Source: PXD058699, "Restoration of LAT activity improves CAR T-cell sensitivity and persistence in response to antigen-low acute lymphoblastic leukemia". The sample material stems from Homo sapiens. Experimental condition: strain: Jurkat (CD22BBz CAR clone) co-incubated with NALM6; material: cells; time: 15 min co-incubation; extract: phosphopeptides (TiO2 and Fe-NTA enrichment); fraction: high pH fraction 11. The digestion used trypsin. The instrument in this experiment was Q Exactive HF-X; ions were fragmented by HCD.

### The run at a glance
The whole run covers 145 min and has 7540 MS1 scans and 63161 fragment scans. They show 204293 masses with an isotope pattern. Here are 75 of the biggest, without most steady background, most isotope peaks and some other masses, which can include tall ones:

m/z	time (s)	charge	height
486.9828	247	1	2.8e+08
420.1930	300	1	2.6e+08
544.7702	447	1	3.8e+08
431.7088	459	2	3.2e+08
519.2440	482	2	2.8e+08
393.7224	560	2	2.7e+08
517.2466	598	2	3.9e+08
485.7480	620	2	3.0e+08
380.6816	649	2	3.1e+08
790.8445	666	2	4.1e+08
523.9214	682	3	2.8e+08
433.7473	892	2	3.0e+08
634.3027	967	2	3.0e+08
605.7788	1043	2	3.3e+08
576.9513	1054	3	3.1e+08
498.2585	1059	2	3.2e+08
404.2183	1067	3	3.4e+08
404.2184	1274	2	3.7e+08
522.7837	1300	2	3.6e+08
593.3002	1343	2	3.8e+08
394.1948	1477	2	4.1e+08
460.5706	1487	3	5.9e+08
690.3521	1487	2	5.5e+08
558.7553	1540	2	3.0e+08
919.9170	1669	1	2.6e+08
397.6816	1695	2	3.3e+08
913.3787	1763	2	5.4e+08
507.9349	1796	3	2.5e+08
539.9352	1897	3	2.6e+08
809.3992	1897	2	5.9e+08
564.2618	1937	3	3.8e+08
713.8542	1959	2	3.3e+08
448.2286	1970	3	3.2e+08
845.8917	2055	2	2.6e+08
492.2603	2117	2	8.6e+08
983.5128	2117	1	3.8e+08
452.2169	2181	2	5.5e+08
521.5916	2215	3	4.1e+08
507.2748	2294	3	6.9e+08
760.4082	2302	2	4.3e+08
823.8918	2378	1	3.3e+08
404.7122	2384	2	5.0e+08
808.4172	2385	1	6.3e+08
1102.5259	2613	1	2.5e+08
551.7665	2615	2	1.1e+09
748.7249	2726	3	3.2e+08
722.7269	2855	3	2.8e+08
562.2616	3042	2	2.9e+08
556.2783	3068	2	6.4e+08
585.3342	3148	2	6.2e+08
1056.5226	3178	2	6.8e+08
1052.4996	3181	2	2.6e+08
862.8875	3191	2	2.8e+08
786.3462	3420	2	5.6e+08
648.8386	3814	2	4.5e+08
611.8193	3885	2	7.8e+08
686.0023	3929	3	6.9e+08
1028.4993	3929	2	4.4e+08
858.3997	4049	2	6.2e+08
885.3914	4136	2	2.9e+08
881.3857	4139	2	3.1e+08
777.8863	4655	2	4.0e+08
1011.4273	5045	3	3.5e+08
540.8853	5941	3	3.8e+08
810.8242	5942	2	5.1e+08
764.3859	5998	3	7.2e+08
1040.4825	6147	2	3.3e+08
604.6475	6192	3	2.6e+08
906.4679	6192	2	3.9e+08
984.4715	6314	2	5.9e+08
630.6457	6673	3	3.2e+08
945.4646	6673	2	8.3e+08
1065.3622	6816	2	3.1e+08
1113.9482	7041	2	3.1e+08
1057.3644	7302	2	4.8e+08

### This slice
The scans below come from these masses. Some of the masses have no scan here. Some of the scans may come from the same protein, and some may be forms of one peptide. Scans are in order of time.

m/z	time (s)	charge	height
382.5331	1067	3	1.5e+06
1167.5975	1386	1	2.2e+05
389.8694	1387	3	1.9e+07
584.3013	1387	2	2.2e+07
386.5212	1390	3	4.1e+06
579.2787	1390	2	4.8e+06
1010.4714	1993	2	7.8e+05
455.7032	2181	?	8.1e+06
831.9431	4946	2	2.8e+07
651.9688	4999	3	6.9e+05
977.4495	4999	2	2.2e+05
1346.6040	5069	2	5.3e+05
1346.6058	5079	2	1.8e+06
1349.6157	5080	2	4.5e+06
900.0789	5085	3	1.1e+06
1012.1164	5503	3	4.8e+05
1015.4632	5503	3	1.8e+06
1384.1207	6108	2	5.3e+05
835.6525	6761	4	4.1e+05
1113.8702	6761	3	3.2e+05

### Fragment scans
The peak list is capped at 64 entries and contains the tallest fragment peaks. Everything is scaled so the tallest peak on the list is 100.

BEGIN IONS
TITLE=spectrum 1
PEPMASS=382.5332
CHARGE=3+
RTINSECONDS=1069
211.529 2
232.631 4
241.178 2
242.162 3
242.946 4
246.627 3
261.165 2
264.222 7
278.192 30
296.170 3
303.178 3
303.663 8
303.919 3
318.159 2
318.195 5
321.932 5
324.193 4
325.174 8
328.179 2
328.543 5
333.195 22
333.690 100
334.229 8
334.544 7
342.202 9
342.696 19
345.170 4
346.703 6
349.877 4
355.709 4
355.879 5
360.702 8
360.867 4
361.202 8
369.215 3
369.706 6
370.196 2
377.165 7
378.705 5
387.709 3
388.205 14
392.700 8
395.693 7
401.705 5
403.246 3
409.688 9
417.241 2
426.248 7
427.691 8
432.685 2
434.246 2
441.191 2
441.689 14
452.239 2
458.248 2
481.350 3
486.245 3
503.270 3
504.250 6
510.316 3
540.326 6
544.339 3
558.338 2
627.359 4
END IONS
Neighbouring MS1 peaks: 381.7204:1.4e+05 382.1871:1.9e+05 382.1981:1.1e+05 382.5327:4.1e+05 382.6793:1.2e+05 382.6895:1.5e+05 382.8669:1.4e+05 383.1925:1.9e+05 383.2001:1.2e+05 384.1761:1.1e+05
Possible identities: unknown

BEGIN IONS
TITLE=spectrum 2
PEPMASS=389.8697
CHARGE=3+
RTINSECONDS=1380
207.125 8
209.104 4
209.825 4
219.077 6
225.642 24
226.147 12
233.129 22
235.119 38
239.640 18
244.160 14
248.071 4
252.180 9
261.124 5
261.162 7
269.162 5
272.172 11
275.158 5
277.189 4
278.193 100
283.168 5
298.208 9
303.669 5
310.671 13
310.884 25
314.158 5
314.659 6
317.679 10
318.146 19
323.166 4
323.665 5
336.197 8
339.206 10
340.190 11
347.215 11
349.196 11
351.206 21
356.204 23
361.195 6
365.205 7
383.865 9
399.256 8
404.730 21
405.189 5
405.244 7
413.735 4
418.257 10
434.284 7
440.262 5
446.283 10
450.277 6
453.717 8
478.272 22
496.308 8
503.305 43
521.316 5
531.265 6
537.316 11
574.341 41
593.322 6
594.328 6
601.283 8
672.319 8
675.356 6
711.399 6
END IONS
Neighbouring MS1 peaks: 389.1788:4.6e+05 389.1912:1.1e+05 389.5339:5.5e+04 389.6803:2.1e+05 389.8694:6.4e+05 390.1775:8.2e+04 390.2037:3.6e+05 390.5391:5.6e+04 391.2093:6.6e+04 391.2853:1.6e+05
Possible identities:
  EK[Label:2H(4)]PHAGVS[Phospho]PR[Label:13C(6)] | 99%
Protein: Lysine-specific demethylase 9 (RSBN1, Q5VWQ0)
Fragment annotation:
207.13 internal PH-CO
209.10 internal HA
235.12 internal PH
239.64 b4-H2O^2
244.16 b2-H2O
261.16 y2-NH3
275.16 b5-H2O^2
278.19 y2
303.67 b6-H2O^2
347.22 y3-H3PO4
356.20 y7-H3PO4^2
383.87 precursor-H2O^3
404.73 y8-H3PO4^2
405.19 y7^2
446.28 y4-H3PO4
453.72 y8^2
478.27 b4-H2O
503.31 y5-H3PO4
574.34 y6-H3PO4
601.28 y5
672.32 y6
711.40 y7-H3PO4

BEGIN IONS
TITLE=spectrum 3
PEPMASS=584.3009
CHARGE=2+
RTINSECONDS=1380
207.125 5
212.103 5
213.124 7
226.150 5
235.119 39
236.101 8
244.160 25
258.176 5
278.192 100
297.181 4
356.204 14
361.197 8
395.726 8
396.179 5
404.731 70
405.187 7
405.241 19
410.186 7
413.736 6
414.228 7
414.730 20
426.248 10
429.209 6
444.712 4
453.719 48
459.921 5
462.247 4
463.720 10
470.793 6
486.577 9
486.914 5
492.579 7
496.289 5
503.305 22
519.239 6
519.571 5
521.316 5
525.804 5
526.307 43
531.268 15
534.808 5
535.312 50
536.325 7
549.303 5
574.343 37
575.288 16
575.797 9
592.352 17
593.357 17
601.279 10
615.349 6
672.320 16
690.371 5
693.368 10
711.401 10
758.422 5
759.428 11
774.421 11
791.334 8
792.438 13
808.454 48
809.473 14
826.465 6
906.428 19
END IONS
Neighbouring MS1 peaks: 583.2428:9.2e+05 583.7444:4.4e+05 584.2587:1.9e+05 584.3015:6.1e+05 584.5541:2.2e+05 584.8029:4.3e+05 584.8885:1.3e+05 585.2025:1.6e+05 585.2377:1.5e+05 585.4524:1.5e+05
Same neutral mass as scan 2, in a different charge state and at about the same time. Recurring here: that scan's y2, y5, y6, y7^2 and y8^2.
Possible identities:
  EK[Label:2H(4)]PHAGVS[Phospho]PR[Label:13C(6)] | 99%
Protein: Lysine-specific demethylase 9 (RSBN1, Q5VWQ0)
Fragment annotation:
207.13 internal PH-CO
235.12 internal PH
244.16 b2-H2O
278.19 y2
356.20 y7-H3PO4^2
404.73 y8-H3PO4^2
405.19 y7^2
444.71 y8-H2O^2
453.72 y8^2
462.25 internal PHAGV
470.79 y9-H3PO4^2
496.29 b4
503.31 y5-H3PO4
535.31 precursor-H3PO4^2
549.30 b5-H2O
574.34 y6-H3PO4
575.29 precursor-H2O^2
575.80 precursor-NH3^2
601.28 y5
672.32 y6
711.40 y7-H3PO4
792.44 b8-H3PO4
808.45 y8-H3PO4
906.43 y8

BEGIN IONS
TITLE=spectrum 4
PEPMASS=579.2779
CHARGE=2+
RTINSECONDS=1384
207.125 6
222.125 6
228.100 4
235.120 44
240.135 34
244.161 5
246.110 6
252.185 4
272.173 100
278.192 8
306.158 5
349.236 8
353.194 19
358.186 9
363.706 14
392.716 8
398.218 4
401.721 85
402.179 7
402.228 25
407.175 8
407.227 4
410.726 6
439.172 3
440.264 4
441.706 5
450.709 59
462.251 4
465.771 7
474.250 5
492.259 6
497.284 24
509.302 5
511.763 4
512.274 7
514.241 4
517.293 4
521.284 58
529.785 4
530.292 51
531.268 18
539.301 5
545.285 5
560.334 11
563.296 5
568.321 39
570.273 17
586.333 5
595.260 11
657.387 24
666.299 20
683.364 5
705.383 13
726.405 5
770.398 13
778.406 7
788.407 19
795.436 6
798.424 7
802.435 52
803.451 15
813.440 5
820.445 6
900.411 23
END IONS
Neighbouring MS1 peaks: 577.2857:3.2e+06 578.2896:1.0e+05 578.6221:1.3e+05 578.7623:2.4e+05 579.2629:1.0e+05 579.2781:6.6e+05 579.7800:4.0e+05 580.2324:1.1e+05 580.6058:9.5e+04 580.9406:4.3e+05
Possible identities:
  EKPHAGVS[Phospho]PR | 99%
Protein: Lysine-specific demethylase 9 (RSBN1, Q5VWQ0)
Fragment annotation:
207.13 internal PH-CO
235.12 internal PH
240.14 b2-H2O
272.17 y2
306.16 internal PHA
353.19 y7-H3PO4^2
401.72 y8-H3PO4^2
402.18 y7^2
439.17 y3
440.26 y4-H3PO4
441.71 y8-H2O^2
450.71 y8^2
462.25 internal PHAGV
465.77 y9-H3PO4^2
474.25 b4-H2O
492.26 b4
497.28 y5-H3PO4
530.29 precursor-H3PO4^2
545.29 b5-H2O
563.30 b5
568.32 y6-H3PO4
570.27 precursor-H2O^2
595.26 y5
666.30 y6
705.38 y7-H3PO4
788.41 b8-H3PO4
802.44 y8-H3PO4
900.41 y8

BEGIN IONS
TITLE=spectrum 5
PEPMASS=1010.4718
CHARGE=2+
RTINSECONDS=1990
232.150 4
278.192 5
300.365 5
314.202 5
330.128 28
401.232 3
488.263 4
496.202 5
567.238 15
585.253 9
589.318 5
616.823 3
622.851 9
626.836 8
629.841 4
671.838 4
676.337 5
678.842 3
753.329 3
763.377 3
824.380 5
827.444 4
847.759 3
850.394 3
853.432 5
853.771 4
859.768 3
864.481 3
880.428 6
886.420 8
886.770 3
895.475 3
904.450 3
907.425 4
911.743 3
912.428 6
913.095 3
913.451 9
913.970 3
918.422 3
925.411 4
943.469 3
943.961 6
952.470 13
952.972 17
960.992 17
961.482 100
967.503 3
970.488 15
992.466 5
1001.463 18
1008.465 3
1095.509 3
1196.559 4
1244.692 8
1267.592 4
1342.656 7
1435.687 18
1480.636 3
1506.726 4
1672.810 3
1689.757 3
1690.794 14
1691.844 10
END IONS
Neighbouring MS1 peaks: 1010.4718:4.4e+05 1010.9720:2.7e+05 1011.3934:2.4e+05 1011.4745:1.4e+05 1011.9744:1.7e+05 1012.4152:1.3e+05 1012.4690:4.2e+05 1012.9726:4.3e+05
Possible identities:
  R[Label:13C(6)]S[Phospho]PSAPAATSSASSSTSSYK[Label:2H(4)] | 99%
Protein: Leucine-rich repeat-containing protein 41 (LRRC41, Q15345)
Fragment annotation:
232.15 b2-H3PO4
314.20 y2
330.13 b2
401.23 y3
488.26 y4
496.20 b4-H2O
567.24 b5-H2O
585.25 b5
589.32 y5
676.34 y6
753.33 b7
763.38 y7
824.38 b8
827.44 b9-H3PO4
850.39 y8
880.43 y19-H3PO4^2
886.42 b19-H3PO4^2
907.43 b9-H2O
925.41 b9
961.48 precursor-H3PO4^2
1001.46 precursor-H2O^2
1008.47 y10
1095.51 y11
1196.56 y12
1267.59 y13
1435.69 y15
1506.73 y16
1672.81 y18-H2O
1690.79 y18

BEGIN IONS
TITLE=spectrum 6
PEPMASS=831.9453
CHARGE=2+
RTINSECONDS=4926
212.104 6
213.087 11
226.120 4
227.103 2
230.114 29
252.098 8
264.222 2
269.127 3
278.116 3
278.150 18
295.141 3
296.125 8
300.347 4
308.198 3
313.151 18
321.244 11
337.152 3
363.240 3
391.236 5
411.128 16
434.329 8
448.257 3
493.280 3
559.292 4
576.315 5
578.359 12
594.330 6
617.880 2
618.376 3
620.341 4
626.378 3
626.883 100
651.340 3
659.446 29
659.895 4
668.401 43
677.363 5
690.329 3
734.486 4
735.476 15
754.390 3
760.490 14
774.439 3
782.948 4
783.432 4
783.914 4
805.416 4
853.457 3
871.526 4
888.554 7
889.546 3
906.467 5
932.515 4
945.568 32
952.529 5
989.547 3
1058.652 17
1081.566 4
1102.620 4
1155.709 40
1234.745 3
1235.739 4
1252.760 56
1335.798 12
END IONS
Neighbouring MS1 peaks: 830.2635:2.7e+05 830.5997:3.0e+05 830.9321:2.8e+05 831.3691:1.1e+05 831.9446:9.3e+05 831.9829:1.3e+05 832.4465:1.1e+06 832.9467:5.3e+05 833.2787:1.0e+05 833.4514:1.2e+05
Possible identities:
  TQT[Phospho]PPLGQTPQLGLK[Label:2H(4)] | 99%
Protein: Eukaryotic translation initiation factor 4 gamma 2 (EIF4G2, P78344)
Fragment annotation:
212.10 b2-H2O
213.09 b2-NH3
226.12 internal PQ
230.11 b2
264.22 y2
308.20 internal PPL
313.15 b3-H3PO4
321.24 y3
411.13 b3
434.33 y4
493.28 internal PPLGQ
578.36 y11^2
594.33 internal PPLGQT
617.88 y12-H2O^2
618.38 y12-NH3^2
620.34 b6-H3PO4
626.88 y12^2
659.45 y6
668.40 y13-H3PO4^2
677.36 b7-H3PO4
760.49 y7
782.95 precursor-H3PO4^2
805.42 b8-H3PO4
871.53 y8-NH3
888.55 y8
906.47 b9-H3PO4
945.57 y9
1058.65 y10
1155.71 y11
1234.75 y12-H2O
1235.74 y12-NH3
1252.76 y12
1335.80 y13-H3PO4

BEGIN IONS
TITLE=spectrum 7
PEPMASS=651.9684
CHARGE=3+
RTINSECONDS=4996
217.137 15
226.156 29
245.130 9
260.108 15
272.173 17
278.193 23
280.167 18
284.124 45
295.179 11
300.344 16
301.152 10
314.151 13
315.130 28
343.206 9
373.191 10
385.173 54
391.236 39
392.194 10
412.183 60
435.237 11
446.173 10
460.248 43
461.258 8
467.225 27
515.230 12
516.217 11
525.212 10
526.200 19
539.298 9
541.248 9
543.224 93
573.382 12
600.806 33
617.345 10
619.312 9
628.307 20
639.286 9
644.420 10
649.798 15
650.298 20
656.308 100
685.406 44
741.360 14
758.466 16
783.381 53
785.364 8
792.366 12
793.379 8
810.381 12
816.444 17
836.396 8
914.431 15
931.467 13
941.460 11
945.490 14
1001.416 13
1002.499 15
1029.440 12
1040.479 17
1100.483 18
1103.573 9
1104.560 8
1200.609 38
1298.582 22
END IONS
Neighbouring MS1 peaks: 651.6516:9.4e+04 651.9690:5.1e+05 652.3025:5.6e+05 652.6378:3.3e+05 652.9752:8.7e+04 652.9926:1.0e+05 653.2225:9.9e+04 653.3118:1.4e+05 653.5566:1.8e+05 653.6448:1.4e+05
Possible identities:
  PGEQMIPTADMPKS[Phospho]PFK | 99%
Protein: Lysine-specific demethylase 9 (RSBN1, Q5VWQ0)
Fragment annotation:
226.16 internal PK
245.13 internal PF
260.11 internal QM
284.12 b3
315.13 internal GEQ
343.21 y6-H3PO4^2
373.19 internal QMI
385.17 internal PTAD
391.24 y3
392.19 y6^2
412.18 b4
446.17 internal GEQM
460.25 y4-H3PO4
515.23 y8^2
516.22 internal PTADM
525.21 b5-H2O
526.20 b5-NH3
543.22 b5
600.81 y11-H3PO4^2
619.31 precursor-H3PO4^3
639.29 b6-NH3
649.80 y11^2
650.30 y11^2 isotope
656.31 b6
685.41 y6-H3PO4
783.38 y6
816.44 y7-H3PO4
836.40 b8-H2O
914.43 y7
931.47 y8-H3PO4
1002.50 y9-H3PO4
1029.44 y8
1040.48 b10
1100.48 y9
1103.57 y10-H3PO4
1200.61 y11-H3PO4
1298.58 y11

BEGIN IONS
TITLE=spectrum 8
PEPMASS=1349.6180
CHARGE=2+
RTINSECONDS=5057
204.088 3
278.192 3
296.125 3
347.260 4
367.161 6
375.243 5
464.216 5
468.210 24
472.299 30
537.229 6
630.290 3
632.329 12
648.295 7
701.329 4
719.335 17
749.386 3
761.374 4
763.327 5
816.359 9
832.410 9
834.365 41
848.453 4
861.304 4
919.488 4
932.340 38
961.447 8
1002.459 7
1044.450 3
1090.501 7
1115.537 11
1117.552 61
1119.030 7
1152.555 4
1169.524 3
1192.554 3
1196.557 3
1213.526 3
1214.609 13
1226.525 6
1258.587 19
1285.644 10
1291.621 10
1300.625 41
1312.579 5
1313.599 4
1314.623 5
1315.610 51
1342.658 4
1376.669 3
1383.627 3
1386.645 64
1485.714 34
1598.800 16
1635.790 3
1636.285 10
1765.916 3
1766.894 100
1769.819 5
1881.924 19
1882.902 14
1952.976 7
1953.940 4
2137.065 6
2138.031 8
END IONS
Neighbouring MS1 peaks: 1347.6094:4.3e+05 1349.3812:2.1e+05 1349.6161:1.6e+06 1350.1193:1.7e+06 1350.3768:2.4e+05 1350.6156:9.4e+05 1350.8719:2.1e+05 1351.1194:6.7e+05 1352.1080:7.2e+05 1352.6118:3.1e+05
Possible identities:
  APES[Phospho]PPSADPALVAGPAEEAEC[Carbamidomethyl]PPPR[Label:13C(6)] | 99%
Protein: DNA-directed RNA polymerase II subunit GRINL1A, isoforms 4/5 (POLR2M, Q6EEV4)
Fragment annotation:
278.19 y2
367.16 b4-H3PO4
375.24 y3
464.22 b5-H3PO4
468.21 internal PPSAD
472.30 y4
632.33 y5
648.30 b7-H3PO4
719.34 b8-H3PO4
761.37 y6
832.41 y7
834.37 b9-H3PO4
932.34 b9
961.45 y8
1002.46 b11-H3PO4
1090.50 y9
1115.54 b12-H3PO4
1117.55 y22^2
1213.53 b12
1214.61 b13-H3PO4
1258.59 y11
1285.64 b14-H3PO4
1300.63 precursor-H3PO4^2
1312.58 b13
1315.61 y12
1342.66 b15-H3PO4
1383.63 b14
1386.65 y13
1485.71 y14
1598.80 y15
1766.89 y17
1881.92 y18
1952.98 y19
2137.07 y21

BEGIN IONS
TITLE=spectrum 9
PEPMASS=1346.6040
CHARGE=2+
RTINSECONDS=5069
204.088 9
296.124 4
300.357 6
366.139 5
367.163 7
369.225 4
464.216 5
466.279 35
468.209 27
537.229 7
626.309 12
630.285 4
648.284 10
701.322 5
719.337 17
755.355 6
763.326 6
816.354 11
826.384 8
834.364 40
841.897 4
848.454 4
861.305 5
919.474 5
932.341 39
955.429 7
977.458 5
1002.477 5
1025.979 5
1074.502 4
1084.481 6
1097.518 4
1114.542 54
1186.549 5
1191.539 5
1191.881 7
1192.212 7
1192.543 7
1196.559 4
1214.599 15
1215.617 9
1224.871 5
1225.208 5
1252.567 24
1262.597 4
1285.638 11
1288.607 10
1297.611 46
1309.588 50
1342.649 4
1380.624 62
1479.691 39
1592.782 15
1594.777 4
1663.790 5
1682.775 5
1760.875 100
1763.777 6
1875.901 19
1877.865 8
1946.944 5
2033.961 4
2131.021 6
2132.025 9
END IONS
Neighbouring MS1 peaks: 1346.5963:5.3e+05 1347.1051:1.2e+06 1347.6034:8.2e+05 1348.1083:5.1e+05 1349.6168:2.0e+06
Against scan 8, this peptide measures about 6.03 Da lighter. Recurring here: that scan's b9. Moved by the same mass: scan 8's y3 to 369.23, y4 to 466.28, y5 to 626.31, y6 to 755.36, y7 to 826.38.
Possible identities:
  APES[Phospho]PPSADPALVAGPAEEAEC[Carbamidomethyl]PPPR | 99%
Protein: DNA-directed RNA polymerase II subunit GRINL1A, isoforms 4/5 (POLR2M, Q6EEV4)
Fragment annotation:
367.16 b4-H3PO4
369.23 y3
464.22 b5-H3PO4
466.28 y4
468.21 internal PPSAD
626.31 y5
719.34 b8-H3PO4
755.36 y6
826.38 y7
834.36 b9-H3PO4
932.34 b9
955.43 y8
1084.48 y9
1114.54 y22^2
1214.60 b13-H3PO4
1252.57 y11
1285.64 b14-H3PO4
1297.61 precursor-H3PO4^2
1309.59 y12
1342.65 b15-H3PO4
1380.62 y13
1479.69 y14
1592.78 y15
1760.88 y17
1875.90 y18
1946.94 y19
2033.96 y20
2131.02 y21
2132.03 y21 isotope

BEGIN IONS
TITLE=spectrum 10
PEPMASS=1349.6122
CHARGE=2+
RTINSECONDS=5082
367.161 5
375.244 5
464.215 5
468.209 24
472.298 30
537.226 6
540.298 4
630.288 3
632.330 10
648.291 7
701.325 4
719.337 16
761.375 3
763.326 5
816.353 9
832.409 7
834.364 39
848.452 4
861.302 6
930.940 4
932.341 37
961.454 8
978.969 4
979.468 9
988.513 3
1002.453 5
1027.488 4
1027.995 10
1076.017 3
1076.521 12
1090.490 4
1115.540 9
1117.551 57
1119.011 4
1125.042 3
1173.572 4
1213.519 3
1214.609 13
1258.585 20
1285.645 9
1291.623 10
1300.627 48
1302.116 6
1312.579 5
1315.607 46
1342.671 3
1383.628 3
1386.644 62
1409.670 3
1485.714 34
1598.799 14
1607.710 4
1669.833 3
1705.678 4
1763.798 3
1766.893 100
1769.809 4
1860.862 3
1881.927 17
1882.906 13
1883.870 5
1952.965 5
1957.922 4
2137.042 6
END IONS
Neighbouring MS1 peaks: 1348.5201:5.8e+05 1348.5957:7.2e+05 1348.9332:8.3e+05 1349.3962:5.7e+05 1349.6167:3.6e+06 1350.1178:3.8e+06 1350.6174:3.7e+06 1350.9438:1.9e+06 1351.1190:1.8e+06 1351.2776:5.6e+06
Same precursor as scan 8 and at about the same time. The peaks in common include that scan's y13, y14, y15, y17, y18, y19, y21 and y22^2.
Possible identities:
  APES[Phospho]PPSADPALVAGPAEEAEC[Carbamidomethyl]PPPR[Label:13C(6)] | 99%
Protein: DNA-directed RNA polymerase II subunit GRINL1A, isoforms 4/5 (POLR2M, Q6EEV4)
Fragment annotation:
367.16 b4-H3PO4
375.24 y3
464.22 b5-H3PO4
468.21 internal PPSAD
472.30 y4
632.33 y5
719.34 b8-H3PO4
761.38 y6
832.41 y7
834.36 b9-H3PO4
932.34 b9
961.45 y8
1002.45 b11-H3PO4
1090.49 y9
1115.54 b12-H3PO4
1117.55 y22^2
1213.52 b12
1214.61 b13-H3PO4
1258.59 y11
1285.65 b14-H3PO4
1300.63 precursor-H3PO4^2
1312.58 b13
1315.61 y12
1342.67 b15-H3PO4
1383.63 b14
1386.64 y13
1485.71 y14
1598.80 y15
1669.83 y16
1766.89 y17
1881.93 y18
1952.97 y19
2137.04 y21

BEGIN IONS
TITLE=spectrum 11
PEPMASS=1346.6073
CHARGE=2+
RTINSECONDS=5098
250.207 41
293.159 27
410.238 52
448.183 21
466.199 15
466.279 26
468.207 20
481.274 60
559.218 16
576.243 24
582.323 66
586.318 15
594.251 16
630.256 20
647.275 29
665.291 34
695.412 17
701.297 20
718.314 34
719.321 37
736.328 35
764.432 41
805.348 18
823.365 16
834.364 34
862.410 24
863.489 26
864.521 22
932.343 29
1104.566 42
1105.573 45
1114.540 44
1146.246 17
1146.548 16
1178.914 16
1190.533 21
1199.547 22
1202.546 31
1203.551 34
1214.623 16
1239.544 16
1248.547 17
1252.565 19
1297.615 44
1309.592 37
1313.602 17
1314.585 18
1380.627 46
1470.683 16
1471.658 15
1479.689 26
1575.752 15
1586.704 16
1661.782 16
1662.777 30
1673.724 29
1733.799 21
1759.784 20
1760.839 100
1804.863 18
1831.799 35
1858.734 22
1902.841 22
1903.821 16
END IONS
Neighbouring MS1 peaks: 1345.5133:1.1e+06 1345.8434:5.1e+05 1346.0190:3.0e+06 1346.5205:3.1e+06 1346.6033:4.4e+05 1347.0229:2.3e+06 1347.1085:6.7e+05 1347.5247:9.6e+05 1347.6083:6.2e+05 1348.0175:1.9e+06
The same precursor as scan 9 and at about the same time. Shared peaks include that scan's b9, y4, y11, y12, y13, y14 and y22^2.
Possible identities:
  APES[Phospho]PPSADPALVAGPAEEAEC[Carbamidomethyl]PPPR | 90%
Protein: DNA-directed RNA polymerase II subunit GRINL1A, isoforms 4/5 (POLR2M, Q6EEV4)
Fragment annotation:
466.28 y4
468.21 internal PPSAD
834.36 b9-H3PO4
932.34 b9
1114.54 y22^2
1252.57 y11
1297.62 precursor-H3PO4^2
1309.59 y12
1380.63 y13
1479.69 y14
1575.75 y15-NH3

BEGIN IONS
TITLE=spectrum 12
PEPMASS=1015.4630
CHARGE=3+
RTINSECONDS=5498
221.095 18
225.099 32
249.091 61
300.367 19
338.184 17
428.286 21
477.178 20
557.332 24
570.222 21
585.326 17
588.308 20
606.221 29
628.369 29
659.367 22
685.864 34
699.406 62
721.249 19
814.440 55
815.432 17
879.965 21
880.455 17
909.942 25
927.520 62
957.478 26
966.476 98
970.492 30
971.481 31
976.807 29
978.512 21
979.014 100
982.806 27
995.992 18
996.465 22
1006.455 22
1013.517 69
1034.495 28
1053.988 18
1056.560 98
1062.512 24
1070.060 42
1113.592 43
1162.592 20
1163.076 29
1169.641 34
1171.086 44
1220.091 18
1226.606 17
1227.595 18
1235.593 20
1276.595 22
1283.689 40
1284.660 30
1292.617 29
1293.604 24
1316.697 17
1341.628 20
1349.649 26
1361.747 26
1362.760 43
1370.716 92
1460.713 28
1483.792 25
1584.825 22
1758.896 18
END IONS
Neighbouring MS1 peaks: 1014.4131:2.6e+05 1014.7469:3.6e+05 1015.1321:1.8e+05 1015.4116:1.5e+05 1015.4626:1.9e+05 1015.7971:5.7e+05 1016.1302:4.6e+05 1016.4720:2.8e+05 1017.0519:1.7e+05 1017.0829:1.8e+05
Possible identities:
  M[Oxidation]TNNEDSLS[Phospho]PTSSTLSNLELDAAEK[Label:2H(4)]DR[Label:13C(6)] | 99%
Protein: Myocardin-related transcription factor B (MRTFB, Q9ULH7)
Fragment annotation:
221.10 a2
249.09 b2
428.29 y3
477.18 b4
557.33 y4
585.33 y10^2
606.22 b5
628.37 y5
685.86 y12^2
699.41 y6
721.25 b6
814.44 y7
879.97 y16^2
927.52 y8
970.49 y18-NH3^2
979.01 y18^2
982.81 precursor-H3PO4^3
1013.52 y19-H3PO4^2
1056.56 y9
1062.51 y19^2
1070.06 y20-H3PO4^2
1113.59 y21-H3PO4^2
1169.64 y10
1171.09 y22-H3PO4^2
1220.09 y22^2
1283.69 y11
1341.63 y24^2
1349.65 y25-H3PO4^2
1370.72 y12
1483.79 y13

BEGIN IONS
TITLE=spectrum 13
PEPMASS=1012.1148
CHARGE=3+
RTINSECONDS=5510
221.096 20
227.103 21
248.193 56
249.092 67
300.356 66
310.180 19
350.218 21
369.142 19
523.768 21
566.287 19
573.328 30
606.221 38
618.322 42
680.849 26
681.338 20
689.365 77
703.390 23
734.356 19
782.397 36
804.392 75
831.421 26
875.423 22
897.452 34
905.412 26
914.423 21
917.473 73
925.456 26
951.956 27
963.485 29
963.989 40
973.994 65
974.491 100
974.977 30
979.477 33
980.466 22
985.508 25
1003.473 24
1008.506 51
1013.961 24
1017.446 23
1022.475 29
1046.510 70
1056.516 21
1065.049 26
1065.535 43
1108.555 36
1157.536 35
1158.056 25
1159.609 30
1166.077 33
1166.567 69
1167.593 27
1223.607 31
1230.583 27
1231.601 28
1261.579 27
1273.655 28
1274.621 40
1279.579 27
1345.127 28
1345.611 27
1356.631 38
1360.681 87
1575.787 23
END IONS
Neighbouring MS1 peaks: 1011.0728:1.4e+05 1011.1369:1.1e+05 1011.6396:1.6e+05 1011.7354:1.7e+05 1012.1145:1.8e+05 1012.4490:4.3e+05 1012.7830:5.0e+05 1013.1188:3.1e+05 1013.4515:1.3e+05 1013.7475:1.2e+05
Relative to scan 12, the neutral mass is about 10.04 Da lighter. The peaks in common include scan 12's b2 and b5. Moved by the same mass: scan 12's y5 to 618.32, y6 to 689.37, y7 to 804.39, y8 to 917.47, y9 to 1046.51.
Possible identities:
  M[Oxidation]TNNEDSLS[Phospho]PTSSTLSNLELDAAEKDR | 98%
Protein: Myocardin-related transcription factor B (MRTFB, Q9ULH7)
Fragment annotation:
221.10 a2
249.09 b2
523.77 y9^2
606.22 b5
618.32 y5
680.85 y12^2
689.37 y6
804.39 y7
831.42 y15^2
917.47 y8
925.46 y17^2
973.99 y18^2
974.49 y18^2 isotope
979.48 precursor-H3PO4^3
1008.51 y19-H3PO4^2
1046.51 y9
1065.05 y20-H3PO4^2
1108.56 y21-H3PO4^2
1157.54 y21^2
1159.61 y10
1166.08 y22-H3PO4^2
1230.58 y23-H3PO4^2
1273.66 y11
1279.58 y23^2
1360.68 y12

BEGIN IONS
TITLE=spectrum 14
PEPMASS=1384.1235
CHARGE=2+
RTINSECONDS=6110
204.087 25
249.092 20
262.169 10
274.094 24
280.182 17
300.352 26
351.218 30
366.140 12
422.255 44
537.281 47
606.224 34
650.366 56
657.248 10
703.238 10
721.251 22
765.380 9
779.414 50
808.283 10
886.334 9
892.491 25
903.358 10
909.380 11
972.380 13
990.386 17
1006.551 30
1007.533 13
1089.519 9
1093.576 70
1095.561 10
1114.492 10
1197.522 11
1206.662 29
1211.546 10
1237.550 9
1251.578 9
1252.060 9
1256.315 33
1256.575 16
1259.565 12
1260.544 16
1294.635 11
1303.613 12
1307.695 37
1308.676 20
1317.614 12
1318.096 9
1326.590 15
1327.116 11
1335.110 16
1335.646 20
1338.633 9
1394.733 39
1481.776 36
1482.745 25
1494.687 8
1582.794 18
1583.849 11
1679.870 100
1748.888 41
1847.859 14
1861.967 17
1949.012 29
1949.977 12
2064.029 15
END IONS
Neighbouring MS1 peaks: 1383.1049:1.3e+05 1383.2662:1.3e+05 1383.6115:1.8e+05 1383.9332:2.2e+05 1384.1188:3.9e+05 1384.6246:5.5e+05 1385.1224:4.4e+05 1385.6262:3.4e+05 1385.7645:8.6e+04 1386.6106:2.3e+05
Compared with scan 13, the neutral mass is about 267.09 Da lighter. The peaks in common include scan 13's b2 and b5. Moved by the same mass: scan 13's y9 to 779.41 (y7 here), y11 to 1006.55 (y9 here), y12 to 1093.58 (y10 here).
Possible identities:
  M[Oxidation]TNNEDSLS[Phospho]PTSSTLSNLELDAAEK[Label:2H(4)] | 90%
Protein: Myocardin-related transcription factor B (MRTFB, Q9ULH7)
Fragment annotation:
249.09 b2
262.17 y2-H2O
280.18 y2
351.22 y3
422.26 y4
537.28 y5
606.22 b5
650.37 y6
657.25 b6-CH4SO
703.24 b6-H2O
721.25 b6
779.41 y7
808.28 b7
892.49 y8
903.36 b8-H2O
990.39 b9-H3PO4
1006.55 y9
1093.58 y10
1206.66 y11
1251.58 y23-NH3^2
1307.70 y12
1335.11 precursor-H3PO4^2
1394.73 y13
1481.78 y14
1582.79 y15
1679.87 y16
1748.89 y17-H3PO4
1861.97 y18-H3PO4
1949.01 y19-H3PO4
2064.03 y20-H3PO4

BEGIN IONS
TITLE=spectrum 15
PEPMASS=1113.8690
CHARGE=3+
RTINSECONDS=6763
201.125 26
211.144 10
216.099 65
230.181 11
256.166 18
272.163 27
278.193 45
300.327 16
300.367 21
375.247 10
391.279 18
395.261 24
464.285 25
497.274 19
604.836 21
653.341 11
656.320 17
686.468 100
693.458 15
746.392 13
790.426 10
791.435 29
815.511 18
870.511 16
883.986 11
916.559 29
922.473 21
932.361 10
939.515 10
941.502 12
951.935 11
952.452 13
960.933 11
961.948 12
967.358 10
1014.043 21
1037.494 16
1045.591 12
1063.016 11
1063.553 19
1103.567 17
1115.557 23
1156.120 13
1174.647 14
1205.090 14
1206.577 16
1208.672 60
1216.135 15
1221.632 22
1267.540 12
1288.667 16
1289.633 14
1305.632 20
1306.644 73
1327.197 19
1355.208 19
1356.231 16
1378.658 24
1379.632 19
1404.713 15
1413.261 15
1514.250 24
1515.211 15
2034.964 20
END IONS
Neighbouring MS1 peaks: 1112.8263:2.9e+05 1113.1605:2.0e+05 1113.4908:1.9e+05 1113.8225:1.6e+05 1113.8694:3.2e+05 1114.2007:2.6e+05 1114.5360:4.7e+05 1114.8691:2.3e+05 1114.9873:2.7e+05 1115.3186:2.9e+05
Possible identities:
  SQSDDGPIMWVR[Label:13C(6)]PGEQMIPTADMPK[Label:2H(4)]S[Phospho]PFK[Label:2H(4)] | 90%
Protein: Lysine-specific demethylase 9 (RSBN1, Q5VWQ0)
Fragment annotation:
216.10 b2
395.26 y3
464.29 y4-H3PO4
604.84 y11-H3PO4^2
693.46 y6-H3PO4
791.44 y6
922.47 y7
939.52 y8-H3PO4
951.94 b17-H2O^2
960.93 b17^2
1037.49 y8
1103.57 y19-NH3^2
1156.12 y20-H3PO4^2
1205.09 y20^2
1208.67 y11-H3PO4
1221.63 y21-H3PO4^2
1289.63 y11-NH3
1306.64 y11
1355.21 y24-H3PO4^2
1378.66 b12

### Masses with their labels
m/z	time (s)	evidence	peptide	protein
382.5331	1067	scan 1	unknown	-
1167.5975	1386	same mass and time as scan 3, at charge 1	EK[Label:2H(4)]PHAGVS[Phospho]PR[Label:13C(6)]	RSBN1
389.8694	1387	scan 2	EK[Label:2H(4)]PHAGVS[Phospho]PR[Label:13C(6)]	RSBN1
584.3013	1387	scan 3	EK[Label:2H(4)]PHAGVS[Phospho]PR[Label:13C(6)]	RSBN1
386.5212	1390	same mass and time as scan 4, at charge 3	EKPHAGVS[Phospho]PR	RSBN1
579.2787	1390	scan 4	EKPHAGVS[Phospho]PR	RSBN1
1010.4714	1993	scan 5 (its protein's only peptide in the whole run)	R[Label:13C(6)]S[Phospho]PSAPAATSSASSSTSSYK[Label:2H(4)]	LRRC41 (rests on one peptide)
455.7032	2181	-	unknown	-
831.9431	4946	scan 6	TQT[Phospho]PPLGQTPQLGLK[Label:2H(4)]	EIF4G2
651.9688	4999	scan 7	PGEQMIPTADMPKS[Phospho]PFK	RSBN1
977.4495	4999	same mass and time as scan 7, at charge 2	PGEQMIPTADMPKS[Phospho]PFK	RSBN1
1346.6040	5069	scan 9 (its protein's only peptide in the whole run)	APES[Phospho]PPSADPALVAGPAEEAEC[Carbamidomethyl]PPPR	POLR2M (rests on one peptide)
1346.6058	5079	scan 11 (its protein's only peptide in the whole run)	APES[Phospho]PPSADPALVAGPAEEAEC[Carbamidomethyl]PPPR	POLR2M (rests on one peptide)
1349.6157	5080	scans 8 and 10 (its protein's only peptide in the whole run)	APES[Phospho]PPSADPALVAGPAEEAEC[Carbamidomethyl]PPPR[Label:13C(6)]	POLR2M (rests on one peptide)
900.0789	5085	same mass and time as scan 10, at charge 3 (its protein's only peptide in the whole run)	APES[Phospho]PPSADPALVAGPAEEAEC[Carbamidomethyl]PPPR[Label:13C(6)]	POLR2M (rests on one peptide)
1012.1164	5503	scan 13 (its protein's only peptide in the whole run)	M[Oxidation]TNNEDSLS[Phospho]PTSSTLSNLELDAAEKDR	MRTFB (rests on one peptide)
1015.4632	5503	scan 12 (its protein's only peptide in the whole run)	M[Oxidation]TNNEDSLS[Phospho]PTSSTLSNLELDAAEK[Label:2H(4)]DR[Label:13C(6)]	MRTFB (rests on one peptide)
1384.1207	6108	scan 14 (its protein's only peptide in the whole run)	M[Oxidation]TNNEDSLS[Phospho]PTSSTLSNLELDAAEK[Label:2H(4)]	MRTFB (rests on one peptide)
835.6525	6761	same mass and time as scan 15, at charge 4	SQSDDGPIMWVR[Label:13C(6)]PGEQMIPTADMPK[Label:2H(4)]S[Phospho]PFK[Label:2H(4)]	RSBN1
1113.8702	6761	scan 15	SQSDDGPIMWVR[Label:13C(6)]PGEQMIPTADMPK[Label:2H(4)]S[Phospho]PFK[Label:2H(4)]	RSBN1

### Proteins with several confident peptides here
- Scans 2, 3, 4, 7 and 15: 3 peptides of Lysine-specific demethylase 9 (RSBN1, Q5VWQ0). These scans cover residues 74-83 and 522-550 of its 802 residues.
- Scans 12, 13 and 14: 2 peptides of Myocardin-related transcription factor B (MRTFB, Q9ULH7). These scans cover residues 535-561 of its 1088 residues.